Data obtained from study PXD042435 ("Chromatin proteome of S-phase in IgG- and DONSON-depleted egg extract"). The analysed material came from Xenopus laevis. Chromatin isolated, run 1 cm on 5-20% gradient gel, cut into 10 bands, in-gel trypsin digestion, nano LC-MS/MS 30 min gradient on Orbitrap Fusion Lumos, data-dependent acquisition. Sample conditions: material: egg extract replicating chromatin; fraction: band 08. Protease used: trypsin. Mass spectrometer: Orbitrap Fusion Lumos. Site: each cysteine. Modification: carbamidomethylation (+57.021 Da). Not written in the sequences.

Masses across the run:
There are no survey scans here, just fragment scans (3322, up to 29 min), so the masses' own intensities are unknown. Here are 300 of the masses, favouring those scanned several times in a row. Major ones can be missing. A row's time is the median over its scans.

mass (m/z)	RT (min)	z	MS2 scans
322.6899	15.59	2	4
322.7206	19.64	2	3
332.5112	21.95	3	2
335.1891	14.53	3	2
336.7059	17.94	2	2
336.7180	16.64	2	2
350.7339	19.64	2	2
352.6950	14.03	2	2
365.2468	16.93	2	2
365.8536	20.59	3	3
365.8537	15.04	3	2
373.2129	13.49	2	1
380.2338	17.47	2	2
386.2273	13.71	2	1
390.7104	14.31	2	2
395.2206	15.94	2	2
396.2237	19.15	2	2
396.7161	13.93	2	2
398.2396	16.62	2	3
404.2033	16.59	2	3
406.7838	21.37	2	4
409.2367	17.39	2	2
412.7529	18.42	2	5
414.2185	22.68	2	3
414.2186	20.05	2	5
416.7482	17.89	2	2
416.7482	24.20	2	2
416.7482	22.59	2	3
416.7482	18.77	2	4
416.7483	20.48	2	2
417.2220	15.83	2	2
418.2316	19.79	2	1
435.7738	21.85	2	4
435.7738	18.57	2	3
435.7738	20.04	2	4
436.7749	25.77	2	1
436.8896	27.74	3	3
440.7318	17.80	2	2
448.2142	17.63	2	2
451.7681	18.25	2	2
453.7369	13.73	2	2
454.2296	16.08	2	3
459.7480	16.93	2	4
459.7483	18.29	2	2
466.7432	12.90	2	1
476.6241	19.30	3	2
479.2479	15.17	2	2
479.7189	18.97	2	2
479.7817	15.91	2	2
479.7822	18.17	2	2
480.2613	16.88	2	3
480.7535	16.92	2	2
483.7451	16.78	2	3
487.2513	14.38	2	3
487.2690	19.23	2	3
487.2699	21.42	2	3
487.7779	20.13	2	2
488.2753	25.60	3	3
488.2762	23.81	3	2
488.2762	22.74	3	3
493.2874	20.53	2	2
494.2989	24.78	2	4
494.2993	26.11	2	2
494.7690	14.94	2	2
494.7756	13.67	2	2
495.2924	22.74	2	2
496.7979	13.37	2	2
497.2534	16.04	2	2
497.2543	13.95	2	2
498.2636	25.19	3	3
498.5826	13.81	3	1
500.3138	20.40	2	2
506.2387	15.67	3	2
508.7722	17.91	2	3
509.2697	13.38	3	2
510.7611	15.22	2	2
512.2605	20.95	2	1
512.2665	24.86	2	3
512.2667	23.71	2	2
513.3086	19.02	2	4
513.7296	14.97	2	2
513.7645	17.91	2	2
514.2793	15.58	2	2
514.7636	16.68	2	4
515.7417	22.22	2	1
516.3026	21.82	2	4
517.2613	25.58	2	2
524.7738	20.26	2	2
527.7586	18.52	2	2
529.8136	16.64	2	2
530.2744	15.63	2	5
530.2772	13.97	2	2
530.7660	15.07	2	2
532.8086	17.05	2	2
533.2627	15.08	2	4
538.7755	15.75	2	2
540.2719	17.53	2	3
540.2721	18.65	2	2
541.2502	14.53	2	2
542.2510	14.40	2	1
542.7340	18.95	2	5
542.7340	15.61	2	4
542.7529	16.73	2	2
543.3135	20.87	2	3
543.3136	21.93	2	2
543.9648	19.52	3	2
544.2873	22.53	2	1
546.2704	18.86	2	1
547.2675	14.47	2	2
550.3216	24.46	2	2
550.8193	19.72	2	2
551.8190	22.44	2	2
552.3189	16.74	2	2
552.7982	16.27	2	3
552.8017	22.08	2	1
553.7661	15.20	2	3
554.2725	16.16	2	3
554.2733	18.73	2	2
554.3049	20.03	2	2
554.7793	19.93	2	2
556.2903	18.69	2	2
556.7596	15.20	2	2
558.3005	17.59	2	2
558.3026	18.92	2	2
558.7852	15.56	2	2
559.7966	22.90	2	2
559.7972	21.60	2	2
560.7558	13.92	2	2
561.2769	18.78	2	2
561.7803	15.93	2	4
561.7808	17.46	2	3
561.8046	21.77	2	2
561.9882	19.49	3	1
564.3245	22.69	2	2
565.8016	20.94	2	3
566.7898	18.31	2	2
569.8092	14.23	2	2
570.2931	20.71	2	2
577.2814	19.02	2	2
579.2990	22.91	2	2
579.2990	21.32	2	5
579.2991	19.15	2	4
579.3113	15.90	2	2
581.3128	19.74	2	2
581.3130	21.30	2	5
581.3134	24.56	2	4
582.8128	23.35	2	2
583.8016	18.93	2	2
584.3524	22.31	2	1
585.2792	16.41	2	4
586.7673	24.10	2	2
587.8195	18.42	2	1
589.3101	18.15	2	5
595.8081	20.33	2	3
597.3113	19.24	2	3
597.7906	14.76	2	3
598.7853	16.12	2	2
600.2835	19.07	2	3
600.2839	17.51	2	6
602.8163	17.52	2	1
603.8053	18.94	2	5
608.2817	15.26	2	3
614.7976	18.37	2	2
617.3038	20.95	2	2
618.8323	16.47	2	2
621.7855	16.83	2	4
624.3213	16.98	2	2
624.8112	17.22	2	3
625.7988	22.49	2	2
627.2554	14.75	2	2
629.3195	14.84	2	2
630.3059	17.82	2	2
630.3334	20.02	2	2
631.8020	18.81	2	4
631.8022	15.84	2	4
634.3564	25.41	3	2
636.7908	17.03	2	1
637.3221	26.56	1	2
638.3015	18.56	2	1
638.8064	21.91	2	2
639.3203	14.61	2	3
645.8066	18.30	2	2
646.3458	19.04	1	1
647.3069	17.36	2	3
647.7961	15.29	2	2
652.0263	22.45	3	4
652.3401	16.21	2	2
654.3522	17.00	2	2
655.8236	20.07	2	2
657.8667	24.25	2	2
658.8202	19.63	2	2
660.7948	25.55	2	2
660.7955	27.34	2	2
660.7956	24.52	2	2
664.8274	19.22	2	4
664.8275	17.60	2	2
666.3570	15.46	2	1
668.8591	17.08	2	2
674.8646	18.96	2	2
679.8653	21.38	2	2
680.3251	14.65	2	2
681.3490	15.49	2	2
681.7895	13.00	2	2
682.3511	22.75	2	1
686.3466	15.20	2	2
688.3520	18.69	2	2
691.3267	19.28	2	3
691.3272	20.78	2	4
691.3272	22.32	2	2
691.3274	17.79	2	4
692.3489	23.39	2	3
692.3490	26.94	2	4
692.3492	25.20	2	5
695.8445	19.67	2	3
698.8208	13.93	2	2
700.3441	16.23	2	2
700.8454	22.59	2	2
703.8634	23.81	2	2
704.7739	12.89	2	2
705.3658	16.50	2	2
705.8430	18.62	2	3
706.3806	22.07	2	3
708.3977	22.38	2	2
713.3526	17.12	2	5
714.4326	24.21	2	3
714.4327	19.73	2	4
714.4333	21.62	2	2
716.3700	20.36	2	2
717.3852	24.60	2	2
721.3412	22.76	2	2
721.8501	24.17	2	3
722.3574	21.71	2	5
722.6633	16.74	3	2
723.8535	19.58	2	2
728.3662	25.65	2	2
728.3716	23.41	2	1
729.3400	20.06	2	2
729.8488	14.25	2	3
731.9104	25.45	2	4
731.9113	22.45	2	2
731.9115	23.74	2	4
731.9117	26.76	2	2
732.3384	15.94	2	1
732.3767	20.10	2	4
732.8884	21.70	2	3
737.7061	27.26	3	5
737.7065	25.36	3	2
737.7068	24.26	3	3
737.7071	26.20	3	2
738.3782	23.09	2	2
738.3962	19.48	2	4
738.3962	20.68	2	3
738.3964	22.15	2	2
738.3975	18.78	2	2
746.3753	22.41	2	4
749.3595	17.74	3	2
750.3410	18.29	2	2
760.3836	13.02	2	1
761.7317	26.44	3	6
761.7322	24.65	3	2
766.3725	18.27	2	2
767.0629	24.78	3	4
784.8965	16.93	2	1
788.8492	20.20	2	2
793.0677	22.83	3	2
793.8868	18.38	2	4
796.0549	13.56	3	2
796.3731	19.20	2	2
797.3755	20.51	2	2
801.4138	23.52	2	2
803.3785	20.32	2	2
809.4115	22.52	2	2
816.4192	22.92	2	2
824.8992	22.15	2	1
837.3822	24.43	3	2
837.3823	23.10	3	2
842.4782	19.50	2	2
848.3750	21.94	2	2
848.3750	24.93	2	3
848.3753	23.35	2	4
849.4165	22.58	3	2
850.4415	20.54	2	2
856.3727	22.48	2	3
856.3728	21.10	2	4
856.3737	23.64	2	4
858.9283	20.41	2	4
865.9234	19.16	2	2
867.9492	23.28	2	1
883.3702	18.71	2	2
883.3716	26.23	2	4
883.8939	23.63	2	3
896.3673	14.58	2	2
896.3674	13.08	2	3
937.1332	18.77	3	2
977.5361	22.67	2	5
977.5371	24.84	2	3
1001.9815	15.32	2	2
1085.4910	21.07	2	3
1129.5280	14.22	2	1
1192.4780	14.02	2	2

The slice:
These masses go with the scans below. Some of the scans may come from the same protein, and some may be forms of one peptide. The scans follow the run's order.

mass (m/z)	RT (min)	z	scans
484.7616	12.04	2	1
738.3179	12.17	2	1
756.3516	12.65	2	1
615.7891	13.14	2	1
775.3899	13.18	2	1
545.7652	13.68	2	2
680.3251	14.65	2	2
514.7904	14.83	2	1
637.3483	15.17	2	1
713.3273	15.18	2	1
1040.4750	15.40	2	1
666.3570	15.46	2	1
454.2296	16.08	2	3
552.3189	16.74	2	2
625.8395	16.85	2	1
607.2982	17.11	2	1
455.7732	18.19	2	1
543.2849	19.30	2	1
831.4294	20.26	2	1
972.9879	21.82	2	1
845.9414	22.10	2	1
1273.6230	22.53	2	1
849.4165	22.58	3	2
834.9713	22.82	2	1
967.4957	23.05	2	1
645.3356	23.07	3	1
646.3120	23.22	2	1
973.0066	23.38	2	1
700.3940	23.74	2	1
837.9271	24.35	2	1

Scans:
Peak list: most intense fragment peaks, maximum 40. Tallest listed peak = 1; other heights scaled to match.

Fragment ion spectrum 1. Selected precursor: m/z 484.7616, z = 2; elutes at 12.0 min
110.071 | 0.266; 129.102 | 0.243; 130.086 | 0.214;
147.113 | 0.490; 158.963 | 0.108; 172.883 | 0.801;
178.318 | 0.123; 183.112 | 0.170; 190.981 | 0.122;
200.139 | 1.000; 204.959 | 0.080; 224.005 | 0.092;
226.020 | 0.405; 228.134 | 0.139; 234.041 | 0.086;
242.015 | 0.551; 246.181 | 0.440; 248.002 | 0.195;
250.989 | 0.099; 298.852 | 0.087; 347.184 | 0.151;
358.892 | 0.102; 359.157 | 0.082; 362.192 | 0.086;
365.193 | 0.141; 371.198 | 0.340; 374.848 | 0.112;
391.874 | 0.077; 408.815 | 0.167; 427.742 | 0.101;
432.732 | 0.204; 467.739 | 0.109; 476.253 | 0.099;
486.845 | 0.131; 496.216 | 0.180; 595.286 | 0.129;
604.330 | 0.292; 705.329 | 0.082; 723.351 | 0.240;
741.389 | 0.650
Best candidate: NIHTQEVK, high, 98%
Source protein: Lamin-B3 (lmnb3.L, P10999)
Labelled peaks: 147.11 [y1 +K] | 246.18 [y2 +V] | 604.33 [y5 +TQE] | 741.39 [y6 +H] | 371.20 [y6++] | 427.74 [y7++ +I] | 228.13 [b2 +NI] | 365.19 [b3 +H] | 129.10 [y1-H2O] | 130.09 [y1-NH3] | 362.19 [y6-H2O++] | 347.18 [b3-H2O] | 705.33 [b6-H2O] | 200.14 [a2] | 476.25 [p-NH3++] | 359.16 [int(TQE)] | 496.22 [int(HTQE)] | 110.07 [immonium H]

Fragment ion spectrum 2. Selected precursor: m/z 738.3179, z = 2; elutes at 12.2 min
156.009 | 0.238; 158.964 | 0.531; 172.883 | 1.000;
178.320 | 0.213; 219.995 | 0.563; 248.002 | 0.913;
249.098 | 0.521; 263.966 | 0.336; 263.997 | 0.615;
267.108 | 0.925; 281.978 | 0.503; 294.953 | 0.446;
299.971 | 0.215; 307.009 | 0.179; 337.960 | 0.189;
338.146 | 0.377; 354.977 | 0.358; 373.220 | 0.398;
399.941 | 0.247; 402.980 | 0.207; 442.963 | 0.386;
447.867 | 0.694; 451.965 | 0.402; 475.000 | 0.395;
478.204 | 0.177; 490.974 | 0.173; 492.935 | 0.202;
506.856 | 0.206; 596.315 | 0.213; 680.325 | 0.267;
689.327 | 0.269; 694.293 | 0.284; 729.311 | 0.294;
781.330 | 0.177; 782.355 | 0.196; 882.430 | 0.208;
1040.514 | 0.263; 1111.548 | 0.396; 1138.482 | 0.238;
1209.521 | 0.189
Best candidate: EHASAAQSPGS[+79.9663]PTR, fairly high, 90%
Source protein: Lamin-B3 (lmnb3.L, P10999)
Labelled peaks: 373.22 [y3 +PTR] | 694.29 [y6 +PGS[+79.9663]] | 781.33 [y7 +S] | 1138.48 [y11] | 1209.52 [y12 +A] | 267.11 [b2 +EH] | 338.15 [b3 +A] | 782.36 [b8] | 596.32 [y6-H3PO4] | 882.43 [y9-H3PO4] | 1040.51 [y11-H3PO4] | 1111.55 [y12-H3PO4] | 249.10 [b2-H2O] | 478.20 [b5-H2O] | 689.33 [p-H3PO4++] | 729.31 [p-H2O++]

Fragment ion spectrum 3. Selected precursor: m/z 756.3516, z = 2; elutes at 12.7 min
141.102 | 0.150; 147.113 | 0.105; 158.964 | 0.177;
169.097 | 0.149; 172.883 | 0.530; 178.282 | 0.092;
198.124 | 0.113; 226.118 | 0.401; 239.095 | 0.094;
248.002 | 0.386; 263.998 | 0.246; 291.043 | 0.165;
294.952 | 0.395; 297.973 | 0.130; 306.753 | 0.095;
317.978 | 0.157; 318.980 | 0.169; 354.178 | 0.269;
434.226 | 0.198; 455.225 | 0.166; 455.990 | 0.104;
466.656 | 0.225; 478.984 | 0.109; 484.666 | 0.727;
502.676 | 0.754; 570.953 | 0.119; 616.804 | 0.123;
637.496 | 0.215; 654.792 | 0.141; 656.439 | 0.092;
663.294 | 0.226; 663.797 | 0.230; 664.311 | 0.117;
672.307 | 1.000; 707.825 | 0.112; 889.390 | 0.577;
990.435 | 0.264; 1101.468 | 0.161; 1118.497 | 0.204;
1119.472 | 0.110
Best candidate: PAPQQTPEGGDGETK, high, 99%
Source protein: Y-box-binding protein 2-A (ybx2-a, P21574)
Labelled peaks: 147.11 [y1 +K] | 434.23 [y4 +GET] | 663.29 [y7 +GGD] | 889.39 [y9 +PE] | 990.44 [y10 +T] | 1118.50 [y11 +Q] | 672.31 [y13++ +PQ] | 707.83 [y14++ +A] | 169.10 [b2 +PA] | 1101.47 [y11-NH3] | 663.80 [y13-NH3++] | 141.10 [a2] | 354.18 [int(PQQ)] | 455.23 [int(PQQT)]

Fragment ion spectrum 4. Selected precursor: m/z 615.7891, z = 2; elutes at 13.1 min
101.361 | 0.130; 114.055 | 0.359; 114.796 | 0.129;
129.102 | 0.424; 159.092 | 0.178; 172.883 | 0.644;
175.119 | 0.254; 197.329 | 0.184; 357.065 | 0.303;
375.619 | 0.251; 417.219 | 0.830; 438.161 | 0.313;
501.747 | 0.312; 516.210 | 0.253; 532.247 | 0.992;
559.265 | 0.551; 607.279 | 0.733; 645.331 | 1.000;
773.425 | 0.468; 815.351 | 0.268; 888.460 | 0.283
Best candidate: [+42.0106]-ADNDKLDNQR, high, 99%
Source protein: Importin subunit alpha (kpna4.S, Q6NS18)
Labelled peaks: 175.12 [y1 +R] | 417.22 [y3 +NQ] | 532.25 [y4 +D] | 645.33 [y5 +L] | 773.43 [y6 +K] | 888.46 [y7 +D] | 501.75 [y8++ +N] | 559.27 [y9++ +D] | 114.06 [b1 +[+42.0106]-A] | 607.28 [p-NH3++]

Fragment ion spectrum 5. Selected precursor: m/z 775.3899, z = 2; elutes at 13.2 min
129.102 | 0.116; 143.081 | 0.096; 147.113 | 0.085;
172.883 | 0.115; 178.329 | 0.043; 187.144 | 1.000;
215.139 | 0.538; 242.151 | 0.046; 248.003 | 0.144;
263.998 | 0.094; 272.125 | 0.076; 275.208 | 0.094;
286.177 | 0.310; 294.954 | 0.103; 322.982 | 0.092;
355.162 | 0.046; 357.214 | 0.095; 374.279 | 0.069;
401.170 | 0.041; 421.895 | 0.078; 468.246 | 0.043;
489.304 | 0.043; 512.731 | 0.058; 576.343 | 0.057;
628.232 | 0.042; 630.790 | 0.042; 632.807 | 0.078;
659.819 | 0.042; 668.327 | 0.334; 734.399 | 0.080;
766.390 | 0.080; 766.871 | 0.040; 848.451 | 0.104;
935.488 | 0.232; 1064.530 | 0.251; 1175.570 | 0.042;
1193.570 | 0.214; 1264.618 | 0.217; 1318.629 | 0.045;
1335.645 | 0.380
Best candidate: TIAAEESNGTSDVKK, high, 99%
Source protein: Regulator of chromosome condensation (rcc1, P25183)
Labelled peaks: 147.11 [y1 +K] | 275.21 [y2 +K] | 374.28 [y3 +V] | 489.30 [y4 +D] | 576.34 [y5 +S] | 734.40 [y7 +GT] | 848.45 [y8 +N] | 935.49 [y9 +S] | 468.25 [y9++] | 1064.53 [y10 +E] | 1193.57 [y11 +E] | 1264.62 [y12 +A] | 632.81 [y12++] | 1335.65 [y13 +A] | 668.33 [y13++] | 215.14 [b2 +TI] | 286.18 [b3 +A] | 357.21 [b4 +A] | 129.10 [y1-H2O] | 1175.57 [y11-H2O] | 1318.63 [y13-NH3] | 659.82 [y13-NH3++] | 187.14 [a2] | 766.39 [p-H2O++] | 766.87 [p-NH3++] | 143.08 [int(AA)] | 272.13 [int(AAE)] | 401.17 [int(AAEE)]

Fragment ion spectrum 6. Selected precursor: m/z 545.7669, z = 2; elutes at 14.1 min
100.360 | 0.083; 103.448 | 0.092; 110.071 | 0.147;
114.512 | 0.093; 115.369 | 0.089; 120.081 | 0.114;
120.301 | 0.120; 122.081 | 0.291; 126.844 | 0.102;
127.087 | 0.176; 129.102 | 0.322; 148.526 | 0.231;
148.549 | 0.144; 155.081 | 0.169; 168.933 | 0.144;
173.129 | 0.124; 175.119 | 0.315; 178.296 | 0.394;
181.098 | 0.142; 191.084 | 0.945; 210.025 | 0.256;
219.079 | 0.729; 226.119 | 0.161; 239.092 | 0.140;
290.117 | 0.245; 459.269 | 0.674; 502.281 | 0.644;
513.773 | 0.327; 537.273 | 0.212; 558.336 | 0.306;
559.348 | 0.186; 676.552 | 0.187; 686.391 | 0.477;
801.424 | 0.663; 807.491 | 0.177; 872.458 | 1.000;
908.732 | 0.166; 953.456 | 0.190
Best candidate: M[+15.9949]AADQVANVR, high, 99%
Source protein: Uncharacterized protein (XELAEV_18035488mg, A0A974CG04)
Labelled peaks: 175.12 [y1 +R] | 459.27 [y4 +ANV] | 558.34 [y5 +V] | 686.39 [y6 +Q] | 801.42 [y7 +D] | 872.46 [y8 +A] | 219.08 [b2 +M[+15.9949]A] | 290.12 [b3 +A] | 155.08 [b2-CH4SO] | 226.12 [b3-CH4SO] | 191.08 [a2] | 513.77 [p-CH4SO++]

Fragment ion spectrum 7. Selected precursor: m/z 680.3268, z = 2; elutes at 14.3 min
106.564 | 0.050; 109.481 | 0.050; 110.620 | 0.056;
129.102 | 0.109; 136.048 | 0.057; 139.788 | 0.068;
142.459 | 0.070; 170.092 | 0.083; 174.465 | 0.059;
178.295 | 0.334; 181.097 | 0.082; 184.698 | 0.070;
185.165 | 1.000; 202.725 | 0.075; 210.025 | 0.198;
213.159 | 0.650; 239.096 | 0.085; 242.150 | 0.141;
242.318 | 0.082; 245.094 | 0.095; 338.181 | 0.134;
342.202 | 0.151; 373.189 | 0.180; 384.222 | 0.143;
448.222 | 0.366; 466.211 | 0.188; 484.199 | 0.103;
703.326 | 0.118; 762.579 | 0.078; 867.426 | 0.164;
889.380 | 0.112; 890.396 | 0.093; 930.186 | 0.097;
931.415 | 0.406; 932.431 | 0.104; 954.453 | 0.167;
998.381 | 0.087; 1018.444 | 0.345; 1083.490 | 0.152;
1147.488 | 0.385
Best candidate: LVESPEEQPM[+15.9949]KG, fairly high, 90%
Source protein: Perilipin (plin3.S, Q6DE12)
Labelled peaks: 448.22 [y4] | 931.42 [y8] | 466.21 [y8++] | 1018.44 [y9 +S] | 1147.49 [y10 +E] | 213.16 [b2 +LV] | 342.20 [b3 +E] | 384.22 [y4-CH4SO] | 954.45 [y9-CH4SO] | 1083.49 [y10-CH4SO] | 185.17 [a2] | 245.09 [int(PM[+15.9949])] | 373.19 [int(PM[+15.9949]K)] | 484.20 [int(PEEQ)]

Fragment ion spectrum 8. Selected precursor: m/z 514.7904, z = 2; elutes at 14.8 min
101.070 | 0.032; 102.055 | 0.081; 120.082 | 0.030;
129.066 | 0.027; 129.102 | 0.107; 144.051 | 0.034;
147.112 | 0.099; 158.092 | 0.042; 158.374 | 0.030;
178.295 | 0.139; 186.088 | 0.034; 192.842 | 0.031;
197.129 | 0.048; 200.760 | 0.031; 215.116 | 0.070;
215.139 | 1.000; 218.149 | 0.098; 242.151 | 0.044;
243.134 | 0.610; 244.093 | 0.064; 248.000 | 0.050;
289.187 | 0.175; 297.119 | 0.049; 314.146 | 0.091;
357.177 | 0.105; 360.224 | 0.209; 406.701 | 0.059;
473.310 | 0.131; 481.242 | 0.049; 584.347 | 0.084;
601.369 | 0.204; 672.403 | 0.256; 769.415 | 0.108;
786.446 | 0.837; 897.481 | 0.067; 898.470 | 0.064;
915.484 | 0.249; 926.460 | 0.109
Best candidate: LENAQLAAAK, high, 99%
Source protein: Lamin-B3 (lmnb3.L, P10999)
Labelled peaks: 147.11 [y1 +K] | 218.15 [y2 +A] | 289.19 [y3 +A] | 360.22 [y4 +A] | 473.31 [y5 +L] | 601.37 [y6 +Q] | 672.40 [y7 +A] | 786.45 [y8 +N] | 915.48 [y9 +E] | 243.13 [b2 +LE] | 357.18 [b3 +N] | 129.10 [y1-H2O] | 769.42 [y8-NH3] | 897.48 [y9-H2O] | 898.47 [y9-NH3] | 215.14 [a2] | 158.09 [int(NA-CO)] | 186.09 [int(NA)] | 242.15 [int(QL)] | 244.09 [int(EN)] | 314.15 [int(NAQ)] | 101.07 [immonium Q] | 102.06 [immonium E]

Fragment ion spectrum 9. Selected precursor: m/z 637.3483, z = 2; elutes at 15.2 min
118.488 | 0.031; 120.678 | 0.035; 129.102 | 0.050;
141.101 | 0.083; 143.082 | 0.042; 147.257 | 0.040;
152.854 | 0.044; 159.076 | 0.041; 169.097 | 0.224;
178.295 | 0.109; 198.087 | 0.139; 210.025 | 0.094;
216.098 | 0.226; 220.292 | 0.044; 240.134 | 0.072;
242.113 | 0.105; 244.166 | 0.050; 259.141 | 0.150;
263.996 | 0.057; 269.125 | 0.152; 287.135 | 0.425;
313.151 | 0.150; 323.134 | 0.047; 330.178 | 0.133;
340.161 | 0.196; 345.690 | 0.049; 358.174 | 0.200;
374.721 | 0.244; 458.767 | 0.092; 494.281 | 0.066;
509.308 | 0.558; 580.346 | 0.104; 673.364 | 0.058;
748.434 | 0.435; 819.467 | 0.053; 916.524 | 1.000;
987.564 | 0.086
Best candidate: ASGAAPAPAAPPAPK, high, 99%
Source protein: a variant or close relative of Adenylyl cyclase-associated protein 1 (cap1.L, Q6DE60)
Labelled peaks: 244.17 [y2 +PK] | 509.31 [y5 +PPA] | 580.35 [y6 +A] | 748.43 [y8 +PA] | 374.72 [y8++] | 819.47 [y9 +A] | 916.52 [y10 +P] | 458.77 [y10++] | 987.56 [y11 +A] | 494.28 [y11++] | 159.08 [b2 +AS] | 216.10 [b3 +G] | 287.14 [b4 +A] | 358.17 [b5 +A] | 129.10 [y1-H2O] | 198.09 [b3-H2O] | 269.13 [b4-H2O] | 340.16 [b5-H2O] | 259.14 [a4] | 330.18 [a5] | 141.10 [int(AP-CO)] | 143.08 [int(AA)] | 169.10 [int(AP)] | 240.13 [int(AAP)]

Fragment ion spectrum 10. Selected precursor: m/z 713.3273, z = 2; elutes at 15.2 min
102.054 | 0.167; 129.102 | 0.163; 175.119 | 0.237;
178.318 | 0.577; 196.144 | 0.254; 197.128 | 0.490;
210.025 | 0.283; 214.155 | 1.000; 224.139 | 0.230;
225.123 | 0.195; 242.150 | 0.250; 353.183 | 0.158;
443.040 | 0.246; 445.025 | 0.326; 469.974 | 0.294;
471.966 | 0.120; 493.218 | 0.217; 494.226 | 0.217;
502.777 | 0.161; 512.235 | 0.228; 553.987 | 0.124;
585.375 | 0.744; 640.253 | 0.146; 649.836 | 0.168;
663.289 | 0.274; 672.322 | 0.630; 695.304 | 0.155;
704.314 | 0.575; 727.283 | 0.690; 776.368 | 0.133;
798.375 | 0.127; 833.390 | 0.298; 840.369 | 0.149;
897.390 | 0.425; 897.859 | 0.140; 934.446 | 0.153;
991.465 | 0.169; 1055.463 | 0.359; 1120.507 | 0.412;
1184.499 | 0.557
Best candidate: QIEGTGISM[+15.9949]SACR, high, 99%
Source protein: Cyclin-dependent kinase 8 (cdk8, Q66KH9)
Labelled peaks: 175.12 [y1 +R] | 493.22 [y4 +SAC] | 640.25 [y5 +M[+15.9949]] | 727.28 [y6 +S] | 840.37 [y7 +I] | 897.39 [y8 +G] | 1055.46 [y10 +GT] | 1184.50 [y11 +E] | 242.15 [b2 +QI] | 663.29 [y6-CH4SO] | 776.37 [y7-CH4SO] | 833.39 [y8-CH4SO] | 934.45 [y9-CH4SO] | 991.47 [y10-CH4SO] | 1120.51 [y11-CH4SO] | 224.14 [b2-H2O] | 225.12 [b2-NH3] | 353.18 [b3-H2O] | 512.24 [b5-NH3] | 214.16 [a2] | 704.31 [p-H2O++] | 102.05 [immonium E]

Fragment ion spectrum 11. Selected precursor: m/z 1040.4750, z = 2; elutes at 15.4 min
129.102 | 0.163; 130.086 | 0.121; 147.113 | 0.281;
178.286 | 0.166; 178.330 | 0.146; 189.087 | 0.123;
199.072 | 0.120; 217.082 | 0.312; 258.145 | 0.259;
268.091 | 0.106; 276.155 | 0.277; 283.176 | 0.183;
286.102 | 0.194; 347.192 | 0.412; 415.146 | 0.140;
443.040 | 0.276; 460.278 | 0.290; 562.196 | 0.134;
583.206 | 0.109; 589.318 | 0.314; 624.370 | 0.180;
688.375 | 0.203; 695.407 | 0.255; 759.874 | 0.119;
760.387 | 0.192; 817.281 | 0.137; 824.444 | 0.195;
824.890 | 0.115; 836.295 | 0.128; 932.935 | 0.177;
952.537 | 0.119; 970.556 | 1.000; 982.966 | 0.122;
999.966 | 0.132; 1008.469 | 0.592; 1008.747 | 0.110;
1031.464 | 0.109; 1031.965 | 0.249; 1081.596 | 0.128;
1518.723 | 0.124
Best candidate: DTSEEGSEM[+15.9949]QPGKVELAEK, high, 99%
Source protein: Regulator of chromosome condensation (rcc1, P25183)
Labelled peaks: 147.11 [y1 +K] | 276.16 [y2 +E] | 347.19 [y3 +A] | 460.28 [y4 +L] | 589.32 [y5 +E] | 688.38 [y6 +V] | 970.56 [y9 +PGK] | 1518.72 [y14] | 759.87 [y14++] | 982.97 [y18++] | 217.08 [b2 +DT] | 562.20 [b5 +SEE] | 129.10 [y1-H2O] | 130.09 [y1-NH3] | 258.15 [y2-H2O] | 952.54 [y9-H2O] | 1081.60 [y10-NH3] | 199.07 [b2-H2O] | 286.10 [b3-H2O] | 415.15 [b4-H2O] | 817.28 [b8-H2O] | 189.09 [a2] | 1008.47 [p-CH4SO++] | 1031.46 [p-H2O++] | 1031.97 [p-NH3++] | 283.18 [int(PGK)] | 624.37 [int(PGKVEL)]

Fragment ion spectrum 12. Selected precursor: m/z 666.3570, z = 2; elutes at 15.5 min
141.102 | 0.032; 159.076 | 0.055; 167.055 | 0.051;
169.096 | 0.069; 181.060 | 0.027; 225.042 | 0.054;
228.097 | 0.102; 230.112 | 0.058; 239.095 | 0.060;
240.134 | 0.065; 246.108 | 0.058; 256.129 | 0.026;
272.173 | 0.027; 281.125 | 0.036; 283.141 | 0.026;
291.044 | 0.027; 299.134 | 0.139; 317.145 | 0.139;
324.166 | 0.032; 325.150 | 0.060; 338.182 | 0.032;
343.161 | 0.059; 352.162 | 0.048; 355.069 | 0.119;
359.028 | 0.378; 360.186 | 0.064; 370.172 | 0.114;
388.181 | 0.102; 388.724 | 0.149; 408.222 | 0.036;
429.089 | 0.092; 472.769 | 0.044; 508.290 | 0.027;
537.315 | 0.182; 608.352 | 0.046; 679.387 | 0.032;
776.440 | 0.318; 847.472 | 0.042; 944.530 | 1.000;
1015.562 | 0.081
Best candidate: ASSAAPAPAAPPAPR, high, 99%
Source protein: Adenylyl cyclase-associated protein 1 (cap1.L, Q6DE60)
Labelled peaks: 272.17 [y2 +PR] | 537.32 [y5 +PPA] | 608.35 [y6 +A] | 679.39 [y7 +A] | 776.44 [y8 +P] | 388.72 [y8++] | 847.47 [y9 +A] | 944.53 [y10 +P] | 472.77 [y10++] | 1015.56 [y11 +A] | 508.29 [y11++] | 159.08 [b2 +AS] | 246.11 [b3 +S] | 317.15 [b4 +A] | 388.18 [b5 +A] | 228.10 [b3-H2O] | 299.13 [b4-H2O] | 370.17 [b5-H2O] | 360.19 [a5] | 141.10 [int(AP-CO)] | 169.10 [int(AP)] | 230.11 [int(SAA)] | 240.13 [int(AAP)] | 408.22 [int(PAPAA)]

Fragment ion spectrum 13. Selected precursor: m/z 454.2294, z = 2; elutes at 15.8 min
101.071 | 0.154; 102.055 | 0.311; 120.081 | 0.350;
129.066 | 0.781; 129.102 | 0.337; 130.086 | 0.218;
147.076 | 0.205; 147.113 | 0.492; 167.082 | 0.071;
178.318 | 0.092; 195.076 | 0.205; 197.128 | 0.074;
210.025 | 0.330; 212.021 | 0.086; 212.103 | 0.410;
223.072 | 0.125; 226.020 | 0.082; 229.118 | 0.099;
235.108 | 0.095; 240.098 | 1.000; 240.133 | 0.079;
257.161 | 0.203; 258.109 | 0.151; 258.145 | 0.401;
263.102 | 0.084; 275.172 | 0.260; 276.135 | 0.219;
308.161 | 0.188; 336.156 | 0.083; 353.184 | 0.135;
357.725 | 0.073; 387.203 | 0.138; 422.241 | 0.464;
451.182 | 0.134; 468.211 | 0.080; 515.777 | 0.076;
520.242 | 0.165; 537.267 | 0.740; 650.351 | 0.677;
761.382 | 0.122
Best candidate: EQLDFQK, fairly high, 90%
Source protein: Lamin-B3 (lmnb3.L, P10999)
Labelled peaks: 147.11 [y1 +K] | 275.17 [y2 +Q] | 422.24 [y3 +F] | 537.27 [y4 +D] | 650.35 [y5 +L] | 258.11 [b2 +EQ] | 129.10 [y1-H2O] | 130.09 [y1-NH3] | 257.16 [y2-H2O] | 258.15 [y2-NH3] | 520.24 [y4-NH3] | 761.38 [y6-NH3] | 240.10 [b2-H2O] | 353.18 [b3-H2O] | 468.21 [b4-H2O] | 102.06 [a1] | 229.12 [int(LD)] | 235.11 [int(DF-CO)] | 263.10 [int(DF)] | 276.14 [int(FQ)] | 101.07 [immonium Q] | 120.08 [immonium F]

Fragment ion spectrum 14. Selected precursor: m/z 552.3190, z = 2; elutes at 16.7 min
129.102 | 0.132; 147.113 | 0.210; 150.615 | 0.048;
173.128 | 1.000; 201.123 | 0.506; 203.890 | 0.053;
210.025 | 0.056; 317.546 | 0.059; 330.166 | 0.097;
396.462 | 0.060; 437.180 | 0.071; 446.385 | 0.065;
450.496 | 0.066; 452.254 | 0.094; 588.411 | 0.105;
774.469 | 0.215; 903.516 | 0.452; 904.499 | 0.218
Best candidate: SLEADKSLLK, fairly high, 90%
Source protein: Lamin-B3 (lmnb3.L, P10999)
Labelled peaks: 147.11 [y1 +K] | 588.41 [y5] | 774.47 [y7 +AD] | 903.52 [y8 +E] | 201.12 [b2 +SL] | 330.17 [b3 +E] | 129.10 [y1-H2O] | 173.13 [a2]

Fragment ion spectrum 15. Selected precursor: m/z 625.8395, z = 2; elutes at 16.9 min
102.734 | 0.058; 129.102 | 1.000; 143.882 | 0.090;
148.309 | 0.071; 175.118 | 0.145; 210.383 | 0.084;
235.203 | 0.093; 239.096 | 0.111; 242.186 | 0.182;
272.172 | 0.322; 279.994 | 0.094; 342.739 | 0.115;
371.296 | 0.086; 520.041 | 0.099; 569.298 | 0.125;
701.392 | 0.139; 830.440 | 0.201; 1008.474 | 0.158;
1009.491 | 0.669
Best candidate: unidentified

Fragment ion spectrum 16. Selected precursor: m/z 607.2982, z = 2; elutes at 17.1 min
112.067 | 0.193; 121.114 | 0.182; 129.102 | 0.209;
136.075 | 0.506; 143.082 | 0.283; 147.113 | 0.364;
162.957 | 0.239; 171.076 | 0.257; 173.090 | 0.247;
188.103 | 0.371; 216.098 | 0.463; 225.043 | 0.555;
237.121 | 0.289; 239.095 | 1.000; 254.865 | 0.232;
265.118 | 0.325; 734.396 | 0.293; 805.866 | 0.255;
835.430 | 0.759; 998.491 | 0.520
Best candidate: NTYTNCSLIK, fairly high, 90%
Source protein: Cyclin-dependent kinase 8 (cdk8, Q66KH9)
Labelled peaks: 147.11 [y1 +K] | 734.40 [y6] | 835.43 [y7 +T] | 998.49 [y8 +Y] | 216.10 [b2 +NT] | 129.10 [y1-H2O] | 188.10 [a2] | 237.12 [int(TY-CO)] | 265.12 [int(TY)] | 136.08 [immonium Y]

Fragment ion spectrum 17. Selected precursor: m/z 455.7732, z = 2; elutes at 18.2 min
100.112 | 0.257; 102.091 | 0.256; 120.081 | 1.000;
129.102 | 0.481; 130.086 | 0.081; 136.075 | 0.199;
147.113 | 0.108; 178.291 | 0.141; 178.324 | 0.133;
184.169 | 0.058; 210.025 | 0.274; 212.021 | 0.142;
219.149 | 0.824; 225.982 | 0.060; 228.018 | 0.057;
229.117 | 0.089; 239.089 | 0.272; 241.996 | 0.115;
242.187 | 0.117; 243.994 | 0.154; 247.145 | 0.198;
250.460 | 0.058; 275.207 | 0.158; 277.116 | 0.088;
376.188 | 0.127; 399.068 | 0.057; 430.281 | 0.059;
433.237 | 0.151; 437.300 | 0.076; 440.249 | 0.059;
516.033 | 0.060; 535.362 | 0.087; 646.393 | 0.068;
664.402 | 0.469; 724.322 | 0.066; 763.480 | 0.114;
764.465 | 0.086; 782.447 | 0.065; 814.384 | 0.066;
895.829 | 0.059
Best candidate: FVEFLKK, high, 98%
Source protein: Importin subunit alpha (kpna6.L, Q70PC5)
Labelled peaks: 147.11 [y1 +K] | 275.21 [y2 +K] | 535.36 [y4 +FL] | 664.40 [y5 +E] | 763.48 [y6 +V] | 247.15 [b2 +FV] | 376.19 [b3 +E] | 129.10 [y1-H2O] | 130.09 [y1-NH3] | 646.39 [y5-H2O] | 219.15 [a2] | 229.12 [int(VE)] | 242.19 [int(LK)] | 277.12 [int(EF)] | 120.08 [immonium F]

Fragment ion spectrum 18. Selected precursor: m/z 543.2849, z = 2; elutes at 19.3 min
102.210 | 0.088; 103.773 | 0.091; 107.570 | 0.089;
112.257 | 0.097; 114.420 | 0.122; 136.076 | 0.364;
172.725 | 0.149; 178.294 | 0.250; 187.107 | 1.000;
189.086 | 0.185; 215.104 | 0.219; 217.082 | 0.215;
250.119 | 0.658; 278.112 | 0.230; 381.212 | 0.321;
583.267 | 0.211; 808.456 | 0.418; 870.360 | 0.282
Best candidate: NYSQVIFSK, low, 40%
Source protein: C2H2-type domain-containing protein (calcoco2.S, A0A974H054), if the peptide is right
Labelled peaks: 381.21 [y3 +FSK] | 808.46 [y7] | 278.11 [b2 +NY] | 250.12 [a2] | 136.08 [immonium Y]

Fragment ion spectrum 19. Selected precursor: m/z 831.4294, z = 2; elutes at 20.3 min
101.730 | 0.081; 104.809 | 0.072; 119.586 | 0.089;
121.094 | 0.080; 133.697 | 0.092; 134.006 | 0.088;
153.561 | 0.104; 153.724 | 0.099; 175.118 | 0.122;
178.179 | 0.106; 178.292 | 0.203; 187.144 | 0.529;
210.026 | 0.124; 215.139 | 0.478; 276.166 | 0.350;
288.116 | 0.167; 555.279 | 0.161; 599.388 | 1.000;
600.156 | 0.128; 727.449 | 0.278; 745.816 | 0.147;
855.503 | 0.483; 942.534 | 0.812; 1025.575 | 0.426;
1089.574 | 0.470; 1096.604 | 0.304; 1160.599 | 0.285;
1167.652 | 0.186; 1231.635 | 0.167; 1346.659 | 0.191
Best candidate: TLTDAAM[+15.9949]SGAQPLITR, high, 99%
Source protein: Perilipin (plin3.S, Q6DE12)
Labelled peaks: 175.12 [y1 +R] | 276.17 [y2 +T] | 599.39 [y5 +PLI] | 727.45 [y6 +Q] | 855.50 [y8 +GA] | 942.53 [y9 +S] | 1089.57 [y10 +M[+15.9949]] | 1160.60 [y11 +A] | 1231.64 [y12 +A] | 1346.66 [y13 +D] | 215.14 [b2 +TL] | 1025.58 [y10-CH4SO] | 1096.60 [y11-CH4SO] | 1167.65 [y12-CH4SO] | 555.28 [b6-H2O] | 187.14 [a2] | 288.12 [int(TDA)]

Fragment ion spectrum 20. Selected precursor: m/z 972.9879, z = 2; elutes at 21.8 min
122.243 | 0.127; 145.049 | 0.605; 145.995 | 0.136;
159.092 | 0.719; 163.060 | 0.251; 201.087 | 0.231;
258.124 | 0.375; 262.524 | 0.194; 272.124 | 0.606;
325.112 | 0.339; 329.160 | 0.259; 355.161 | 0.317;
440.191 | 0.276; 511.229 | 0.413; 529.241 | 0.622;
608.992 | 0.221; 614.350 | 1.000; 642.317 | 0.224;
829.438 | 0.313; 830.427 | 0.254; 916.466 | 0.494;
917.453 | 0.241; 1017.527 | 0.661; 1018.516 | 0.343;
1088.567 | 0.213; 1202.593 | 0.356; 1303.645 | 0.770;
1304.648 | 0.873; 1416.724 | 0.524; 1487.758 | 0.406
Best candidate: EAAWAITNATSGGTPEQIK, high, 99%
Source protein: a variant or close relative of Importin subunit alpha (kpna6.L, Q70PC5)
Labelled peaks: 614.35 [y5] | 829.44 [y8 +GGT] | 916.47 [y9 +S] | 1017.53 [y10 +T] | 1088.57 [y11 +A] | 1202.59 [y12 +N] | 1303.65 [y13 +T] | 1416.72 [y14 +I] | 1487.76 [y15 +A] | 201.09 [b2 +EA] | 272.12 [b3 +A] | 529.24 [b5 +WA] | 642.32 [b6 +I] | 440.19 [b4-H2O] | 511.23 [b5-H2O] | 258.12 [int(AW)] | 329.16 [int(AAW)] | 355.16 [int(PEQ)] | 159.09 [immonium W] | 1304.65 [y13 13C]

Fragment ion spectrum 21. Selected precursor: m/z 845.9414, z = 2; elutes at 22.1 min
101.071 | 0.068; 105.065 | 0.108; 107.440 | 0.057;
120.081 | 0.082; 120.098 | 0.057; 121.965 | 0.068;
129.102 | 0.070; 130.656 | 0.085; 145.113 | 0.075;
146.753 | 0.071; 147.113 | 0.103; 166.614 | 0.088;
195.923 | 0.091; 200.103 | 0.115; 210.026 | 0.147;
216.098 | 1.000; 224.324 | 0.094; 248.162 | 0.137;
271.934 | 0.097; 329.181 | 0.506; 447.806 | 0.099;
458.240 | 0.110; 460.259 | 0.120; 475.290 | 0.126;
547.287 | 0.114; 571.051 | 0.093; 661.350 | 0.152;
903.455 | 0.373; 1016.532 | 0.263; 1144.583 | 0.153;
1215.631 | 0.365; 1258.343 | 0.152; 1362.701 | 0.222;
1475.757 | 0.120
Best candidate: SQLFAQLNQGENITK, high, 99%
Source protein: Adenylyl cyclase-associated protein 1 (cap1.L, Q6DE60)
Labelled peaks: 147.11 [y1 +K] | 248.16 [y2 +T] | 475.29 [y4 +NI] | 661.35 [y6 +GE] | 903.46 [y8 +NQ] | 1016.53 [y9 +L] | 1144.58 [y10 +Q] | 1215.63 [y11 +A] | 1362.70 [y12 +F] | 1475.76 [y13 +L] | 216.10 [b2 +SQ] | 329.18 [b3 +L] | 547.29 [b5 +FA] | 129.10 [y1-H2O] | 458.24 [b4-H2O] | 200.10 [int(AQ)] | 101.07 [immonium Q] | 120.08 [immonium F]

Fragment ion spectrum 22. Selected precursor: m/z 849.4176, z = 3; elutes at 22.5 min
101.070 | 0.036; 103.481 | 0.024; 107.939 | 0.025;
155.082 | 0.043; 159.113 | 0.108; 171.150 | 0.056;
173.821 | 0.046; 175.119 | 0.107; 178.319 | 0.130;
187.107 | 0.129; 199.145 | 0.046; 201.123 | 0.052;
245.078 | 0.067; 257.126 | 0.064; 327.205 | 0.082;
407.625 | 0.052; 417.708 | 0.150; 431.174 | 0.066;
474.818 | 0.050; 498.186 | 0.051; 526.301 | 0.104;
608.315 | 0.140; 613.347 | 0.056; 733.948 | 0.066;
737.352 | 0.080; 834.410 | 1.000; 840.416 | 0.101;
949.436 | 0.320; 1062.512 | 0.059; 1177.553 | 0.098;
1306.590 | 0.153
Best candidate: VVQQASSTGPVSVEDIDPEGNYVR, fairly high, 90%
Source protein: Lamin-B3 (lmnb3.L, P10999)
Labelled peaks: 175.12 [y1 +R] | 608.32 [y5] | 737.35 [y6 +E] | 834.41 [y7 +P] | 417.71 [y7++] | 949.44 [y8 +D] | 1062.51 [y9 +I] | 1177.55 [y10 +D] | 1306.59 [y11 +E] | 199.15 [b2 +VV] | 327.21 [b3 +Q] | 526.30 [b5 +QA] | 840.42 [b9-H2O] | 171.15 [a2] | 155.08 [int(GP)] | 159.11 [int(VS-CO)] | 187.11 [int(VS)] | 245.08 [int(ED)] | 257.13 [int(QQ)] | 431.17 [int(SVED)] | 101.07 [immonium Q]

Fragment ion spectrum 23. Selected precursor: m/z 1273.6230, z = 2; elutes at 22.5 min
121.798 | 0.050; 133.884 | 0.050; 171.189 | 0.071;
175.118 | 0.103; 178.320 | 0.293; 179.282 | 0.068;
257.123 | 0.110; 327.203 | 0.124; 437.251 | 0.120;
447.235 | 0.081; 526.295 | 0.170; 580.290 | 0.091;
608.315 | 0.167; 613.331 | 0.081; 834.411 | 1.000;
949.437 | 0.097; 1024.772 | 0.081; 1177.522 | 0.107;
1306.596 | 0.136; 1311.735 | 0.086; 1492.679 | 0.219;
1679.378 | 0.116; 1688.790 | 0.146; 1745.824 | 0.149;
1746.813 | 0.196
Same neutral mass as scan 22, at another charge and at about the same time. Recurring here: scan 22's b3, b5, y1, y5, y7, y8 and y11.
Best candidate: VVQQASSTGPVSVEDIDPEGNYVR, high, 99%
Source protein: Lamin-B3 (lmnb3.L, P10999)
Labelled peaks: 175.12 [y1 +R] | 437.25 [y3 +YV] | 608.32 [y5 +GN] | 834.41 [y7 +PE] | 949.44 [y8 +D] | 1306.60 [y11 +EDI] | 1492.68 [y13 +SV] | 1688.79 [y15 +PV] | 1745.82 [y16 +G] | 327.20 [b3 +VVQ] | 526.30 [b5 +QA] | 613.33 [b6 +S] | 257.12 [int(QQ)] | 1746.81 [y16 13C]

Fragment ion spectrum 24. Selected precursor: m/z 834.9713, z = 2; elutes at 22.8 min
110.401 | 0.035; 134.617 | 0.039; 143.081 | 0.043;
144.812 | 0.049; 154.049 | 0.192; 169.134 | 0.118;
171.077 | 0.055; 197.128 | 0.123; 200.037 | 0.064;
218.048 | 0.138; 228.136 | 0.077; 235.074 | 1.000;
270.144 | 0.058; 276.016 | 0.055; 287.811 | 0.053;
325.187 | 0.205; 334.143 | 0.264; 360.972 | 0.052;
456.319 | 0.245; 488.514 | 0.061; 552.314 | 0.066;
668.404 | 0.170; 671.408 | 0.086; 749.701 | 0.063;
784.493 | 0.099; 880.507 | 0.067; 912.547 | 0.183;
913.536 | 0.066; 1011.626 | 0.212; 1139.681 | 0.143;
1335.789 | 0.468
Best candidate: SM[+15.9949]VPVQVQINTPVIK, high, 99%
Source protein: Regulator of chromosome condensation (rcc1, P25183)
Labelled peaks: 456.32 [y4] | 671.41 [y6 +NT] | 784.49 [y7 +I] | 912.55 [y8 +Q] | 1011.63 [y9 +V] | 1139.68 [y10 +Q] | 1335.79 [y12 +PV] | 668.40 [y12++] | 235.07 [b2 +SM[+15.9949]] | 334.14 [b3 +V] | 171.08 [b2-CH4SO] | 270.14 [b3-CH4SO] | 169.13 [int(VP-CO)] | 197.13 [int(VP)] | 228.14 [int(VQ)] | 325.19 [int(PVQ)] | 552.31 [int(PVQVQ)]

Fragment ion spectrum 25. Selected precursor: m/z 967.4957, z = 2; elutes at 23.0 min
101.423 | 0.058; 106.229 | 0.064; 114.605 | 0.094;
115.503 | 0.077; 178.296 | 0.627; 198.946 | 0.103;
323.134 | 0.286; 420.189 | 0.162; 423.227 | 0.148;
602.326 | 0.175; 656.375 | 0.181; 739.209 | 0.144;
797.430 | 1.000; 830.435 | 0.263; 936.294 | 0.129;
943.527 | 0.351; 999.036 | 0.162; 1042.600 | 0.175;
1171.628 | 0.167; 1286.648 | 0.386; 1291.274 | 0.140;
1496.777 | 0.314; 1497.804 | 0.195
Best candidate: EPNPPIDEVISSPGVVER, fairly high, 90%
Source protein: a variant or close relative of Importin subunit alpha (kpna6.L, Q70PC5)
Labelled peaks: 656.38 [y6] | 830.44 [y8 +SS] | 943.53 [y9 +I] | 1042.60 [y10 +V] | 1171.63 [y11 +E] | 1286.65 [y12 +D] | 1496.78 [y14 +PI] | 797.43 [y15++ +P] | 323.13 [b3-H2O] | 420.19 [b4-H2O] | 423.23 [int(PPID)]

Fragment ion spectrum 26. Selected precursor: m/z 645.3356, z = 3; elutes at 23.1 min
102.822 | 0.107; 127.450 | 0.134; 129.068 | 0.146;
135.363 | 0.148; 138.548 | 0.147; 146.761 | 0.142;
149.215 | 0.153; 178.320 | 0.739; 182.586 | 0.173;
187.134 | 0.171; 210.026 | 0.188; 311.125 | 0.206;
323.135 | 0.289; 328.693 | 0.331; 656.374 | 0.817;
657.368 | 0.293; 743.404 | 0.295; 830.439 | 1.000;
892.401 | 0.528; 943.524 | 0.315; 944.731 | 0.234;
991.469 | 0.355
The same neutral mass as scan 25, at another charge and at about the same time. Shared peaks include that scan's y6, y8 and y9.
Best candidate: EPNPPIDEVISSPGVVER, fairly high, 90%
Source protein: a variant or close relative of Importin subunit alpha (kpna6.L, Q70PC5)
Labelled peaks: 656.37 [y6] | 328.69 [y6++] | 743.40 [y7 +S] | 830.44 [y8 +S] | 943.52 [y9 +I] | 892.40 [b8] | 991.47 [b9 +V] | 323.14 [b3-H2O]

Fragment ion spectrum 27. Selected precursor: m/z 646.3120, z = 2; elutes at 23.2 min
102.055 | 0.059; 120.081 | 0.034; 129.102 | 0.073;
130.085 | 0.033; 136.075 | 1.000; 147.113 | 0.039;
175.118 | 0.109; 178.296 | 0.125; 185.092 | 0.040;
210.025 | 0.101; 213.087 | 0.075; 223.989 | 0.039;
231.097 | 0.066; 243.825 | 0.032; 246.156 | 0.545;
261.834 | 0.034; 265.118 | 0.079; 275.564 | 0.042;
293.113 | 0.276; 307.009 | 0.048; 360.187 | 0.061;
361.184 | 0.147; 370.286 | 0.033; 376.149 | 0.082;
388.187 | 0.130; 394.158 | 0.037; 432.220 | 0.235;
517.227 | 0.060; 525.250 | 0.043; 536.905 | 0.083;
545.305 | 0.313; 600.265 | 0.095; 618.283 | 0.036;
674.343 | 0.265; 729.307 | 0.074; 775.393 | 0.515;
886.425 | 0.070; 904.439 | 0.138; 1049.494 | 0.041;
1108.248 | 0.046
Best candidate: [-17.0265]-QLYETELADAR, high, 99%
Source protein: Lamin-B3 (lmnb3.L, P10999)
Labelled peaks: 175.12 [y1 +R] | 246.16 [y2 +A] | 361.18 [y3 +D] | 432.22 [y4 +A] | 545.31 [y5 +L] | 674.34 [y6 +E] | 775.39 [y7 +T] | 904.44 [y8 +E] | 388.19 [b3 +[-17.0265]-QLY] | 517.23 [b4 +E] | 618.28 [b5 +T] | 886.43 [y8-H2O] | 1049.49 [y9-H2O] | 525.25 [y9-H2O++] | 600.27 [b5-H2O] | 729.31 [b6-H2O] | 360.19 [a3] | 213.09 [int(ET-H2O)] | 231.10 [int(ET)] | 265.12 [int(YE-CO)] | 293.11 [int(YE)] | 376.15 [int(YET-H2O)] | 394.16 [int(YET)] | 102.06 [immonium E] | 136.08 [immonium Y]

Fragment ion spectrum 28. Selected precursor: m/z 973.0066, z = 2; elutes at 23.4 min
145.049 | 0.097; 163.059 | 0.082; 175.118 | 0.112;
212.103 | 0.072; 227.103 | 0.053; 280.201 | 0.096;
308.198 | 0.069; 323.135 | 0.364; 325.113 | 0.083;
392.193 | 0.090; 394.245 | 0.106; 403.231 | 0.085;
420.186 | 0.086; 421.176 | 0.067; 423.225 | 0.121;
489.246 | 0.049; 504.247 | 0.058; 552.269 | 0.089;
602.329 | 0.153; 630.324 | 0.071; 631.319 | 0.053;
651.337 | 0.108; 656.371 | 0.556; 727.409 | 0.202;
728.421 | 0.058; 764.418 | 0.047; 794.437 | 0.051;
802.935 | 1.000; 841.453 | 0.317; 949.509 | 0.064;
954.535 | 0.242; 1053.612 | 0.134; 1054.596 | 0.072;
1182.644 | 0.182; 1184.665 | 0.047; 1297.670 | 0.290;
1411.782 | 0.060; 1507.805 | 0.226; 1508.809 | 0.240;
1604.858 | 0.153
Best candidate: EPNPPIDEVINAPGVVER, high, 99%
Source protein: Importin subunit alpha (kpna6.L, Q70PC5)
Labelled peaks: 175.12 [y1 +R] | 403.23 [y3 +VE] | 656.37 [y6 +PGV] | 727.41 [y7 +A] | 841.45 [y8 +N] | 954.54 [y9 +I] | 1053.61 [y10 +V] | 1182.64 [y11 +E] | 1297.67 [y12 +D] | 1507.81 [y14 +PI] | 1604.86 [y15 +P] | 802.94 [y15++] | 227.10 [b2 +EP] | 323.14 [b3-H2O] | 420.19 [b4-H2O] | 421.18 [b4-NH3] | 630.32 [b6-H2O] | 212.10 [int(PN)] | 308.20 [int(PPI)] | 423.23 [int(PPID)] | 552.27 [int(PPIDE)] | 651.34 [int(PPIDEV)] | 1508.81 [y14 13C]

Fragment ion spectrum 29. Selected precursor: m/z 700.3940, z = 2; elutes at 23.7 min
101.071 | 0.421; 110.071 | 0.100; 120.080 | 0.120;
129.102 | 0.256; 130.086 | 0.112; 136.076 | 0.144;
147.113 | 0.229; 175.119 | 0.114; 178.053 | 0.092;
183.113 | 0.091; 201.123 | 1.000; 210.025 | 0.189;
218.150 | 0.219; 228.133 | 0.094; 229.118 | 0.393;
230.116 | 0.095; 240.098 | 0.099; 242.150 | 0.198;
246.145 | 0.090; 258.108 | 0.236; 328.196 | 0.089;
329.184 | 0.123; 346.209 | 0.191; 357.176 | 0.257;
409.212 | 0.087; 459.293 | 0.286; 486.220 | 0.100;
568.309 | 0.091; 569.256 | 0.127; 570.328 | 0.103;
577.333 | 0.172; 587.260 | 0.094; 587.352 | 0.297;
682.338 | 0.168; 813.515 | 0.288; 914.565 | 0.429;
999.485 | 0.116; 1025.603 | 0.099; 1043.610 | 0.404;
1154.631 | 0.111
Best candidate: DLQETILQLQAK, high, 99%
Source protein: C2H2-type domain-containing protein (calcoco2.S, A0A974H054)
Labelled peaks: 147.11 [y1 +K] | 218.15 [y2 +A] | 346.21 [y3 +Q] | 459.29 [y4 +L] | 587.35 [y5 +Q] | 813.52 [y7 +IL] | 914.57 [y8 +T] | 1043.61 [y9 +E] | 229.12 [b2 +DL] | 357.18 [b3 +Q] | 486.22 [b4 +E] | 129.10 [y1-H2O] | 130.09 [y1-NH3] | 328.20 [y3-H2O] | 570.33 [y5-NH3] | 1025.60 [y9-H2O] | 1154.63 [y10-NH3] | 577.33 [y10-H2O++] | 569.26 [b5-H2O] | 682.34 [b6-H2O] | 201.12 [a2] | 329.18 [a3] | 240.10 [int(QE-H2O)] | 242.15 [int(LQ)] | 258.11 [int(QE)] | 101.07 [immonium Q]

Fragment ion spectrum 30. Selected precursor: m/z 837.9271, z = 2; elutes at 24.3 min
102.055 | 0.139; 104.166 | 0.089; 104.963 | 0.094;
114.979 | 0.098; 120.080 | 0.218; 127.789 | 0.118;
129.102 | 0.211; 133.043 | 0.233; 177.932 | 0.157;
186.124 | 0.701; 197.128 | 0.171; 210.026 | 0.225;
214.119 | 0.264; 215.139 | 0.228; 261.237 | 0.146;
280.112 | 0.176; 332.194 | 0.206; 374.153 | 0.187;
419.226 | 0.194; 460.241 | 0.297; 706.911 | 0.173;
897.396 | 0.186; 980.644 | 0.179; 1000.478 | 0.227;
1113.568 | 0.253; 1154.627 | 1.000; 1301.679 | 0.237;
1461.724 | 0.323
Best candidate: NVCFPEELILSPEK, fairly high, 90%
Source protein: Importin subunit alpha-1 (kpna2, P52171)
Labelled peaks: 460.24 [y4] | 1154.63 [y10] | 1301.68 [y11 +F] | 1461.72 [y12 +C] | 214.12 [b2 +NV] | 374.15 [b3 +C] | 129.10 [y1-H2O] | 186.12 [a2] | 102.06 [immonium E] | 120.08 [immonium F] | 133.04 [immonium C(cam)]

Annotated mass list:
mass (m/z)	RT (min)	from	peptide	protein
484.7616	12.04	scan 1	NIHTQEVK	lmnb3.L
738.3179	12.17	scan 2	EHASAAQSPGS[+79.9663]PTR	lmnb3.L
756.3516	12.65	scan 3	PAPQQTPEGGDGETK	ybx2-a
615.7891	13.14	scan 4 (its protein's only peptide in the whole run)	[+42.0106]-ADNDKLDNQR	kpna4.S (rests on one peptide)
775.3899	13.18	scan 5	TIAAEESNGTSDVKK	rcc1
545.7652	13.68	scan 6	M[+15.9949]AADQVANVR	Uncharacterized protein (A0A974CG04)
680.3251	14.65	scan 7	LVESPEEQPM[+15.9949]KG	plin3.S
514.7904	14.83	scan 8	LENAQLAAAK	lmnb3.L
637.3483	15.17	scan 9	ASGAAPAPAAPPAPK	a variant or close relative of cap1.L
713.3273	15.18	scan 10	QIEGTGISM[+15.9949]SACR	cdk8
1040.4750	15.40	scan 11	DTSEEGSEM[+15.9949]QPGKVELAEK	rcc1
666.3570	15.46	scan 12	ASSAAPAPAAPPAPR	cap1.L
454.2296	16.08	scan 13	EQLDFQK	lmnb3.L
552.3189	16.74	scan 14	SLEADKSLLK	lmnb3.L
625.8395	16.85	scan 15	no label	-
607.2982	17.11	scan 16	NTYTNCSLIK	cdk8
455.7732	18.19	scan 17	FVEFLKK	kpna6.L
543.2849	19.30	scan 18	NYSQVIFSK (only a guess)	calcoco2.S, if the peptide is right
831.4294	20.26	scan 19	TLTDAAM[+15.9949]SGAQPLITR	plin3.S
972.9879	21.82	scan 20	EAAWAITNATSGGTPEQIK	a variant or close relative of kpna6.L
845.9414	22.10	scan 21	SQLFAQLNQGENITK	cap1.L
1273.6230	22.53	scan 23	VVQQASSTGPVSVEDIDPEGNYVR	lmnb3.L
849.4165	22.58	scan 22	VVQQASSTGPVSVEDIDPEGNYVR	lmnb3.L
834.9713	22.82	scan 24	SM[+15.9949]VPVQVQINTPVIK	rcc1
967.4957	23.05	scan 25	EPNPPIDEVISSPGVVER	a variant or close relative of kpna6.L
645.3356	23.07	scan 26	EPNPPIDEVISSPGVVER	a variant or close relative of kpna6.L
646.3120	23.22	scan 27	[-17.0265]-QLYETELADAR	lmnb3.L
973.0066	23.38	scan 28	EPNPPIDEVINAPGVVER	kpna6.L
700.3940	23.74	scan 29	DLQETILQLQAK	calcoco2.S
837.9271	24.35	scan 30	NVCFPEELILSPEK	kpna2

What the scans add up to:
- Scans 1, 2, 8, 13, 14, 22, 23 and 27: 7 peptides of Lamin-B3 (lmnb3.L, P10999). These scans cover residues 11-24, 50-59, 78-88, 201-215, 270-279 and 431-454 of its 583 residues.
- Scans 5, 11 and 24: 3 peptides of Regulator of chromosome condensation (rcc1, P25183). These scans cover residues 10-24, 108-126 and 168-182 of its 424 residues.
- Scans 7 and 19: 2 peptides of Perilipin (plin3.S, Q6DE12). These scans cover residues 63-78 and 414-425 of its 425 residues.
- Scans 9, 12 and 21: 3 peptides of Adenylyl cyclase-associated protein 1 (cap1.L, Q6DE60) or of its close relatives.
- Scans 10 and 16: 2 peptides of Cyclin-dependent kinase 8 (cdk8, Q66KH9). These scans cover residues 53-65 and 238-247 of its 416 residues.
- Scans 17, 20, 25, 26 and 28: 4 peptides of Importin subunit alpha (kpna6.L, Q70PC5) or of its close relatives.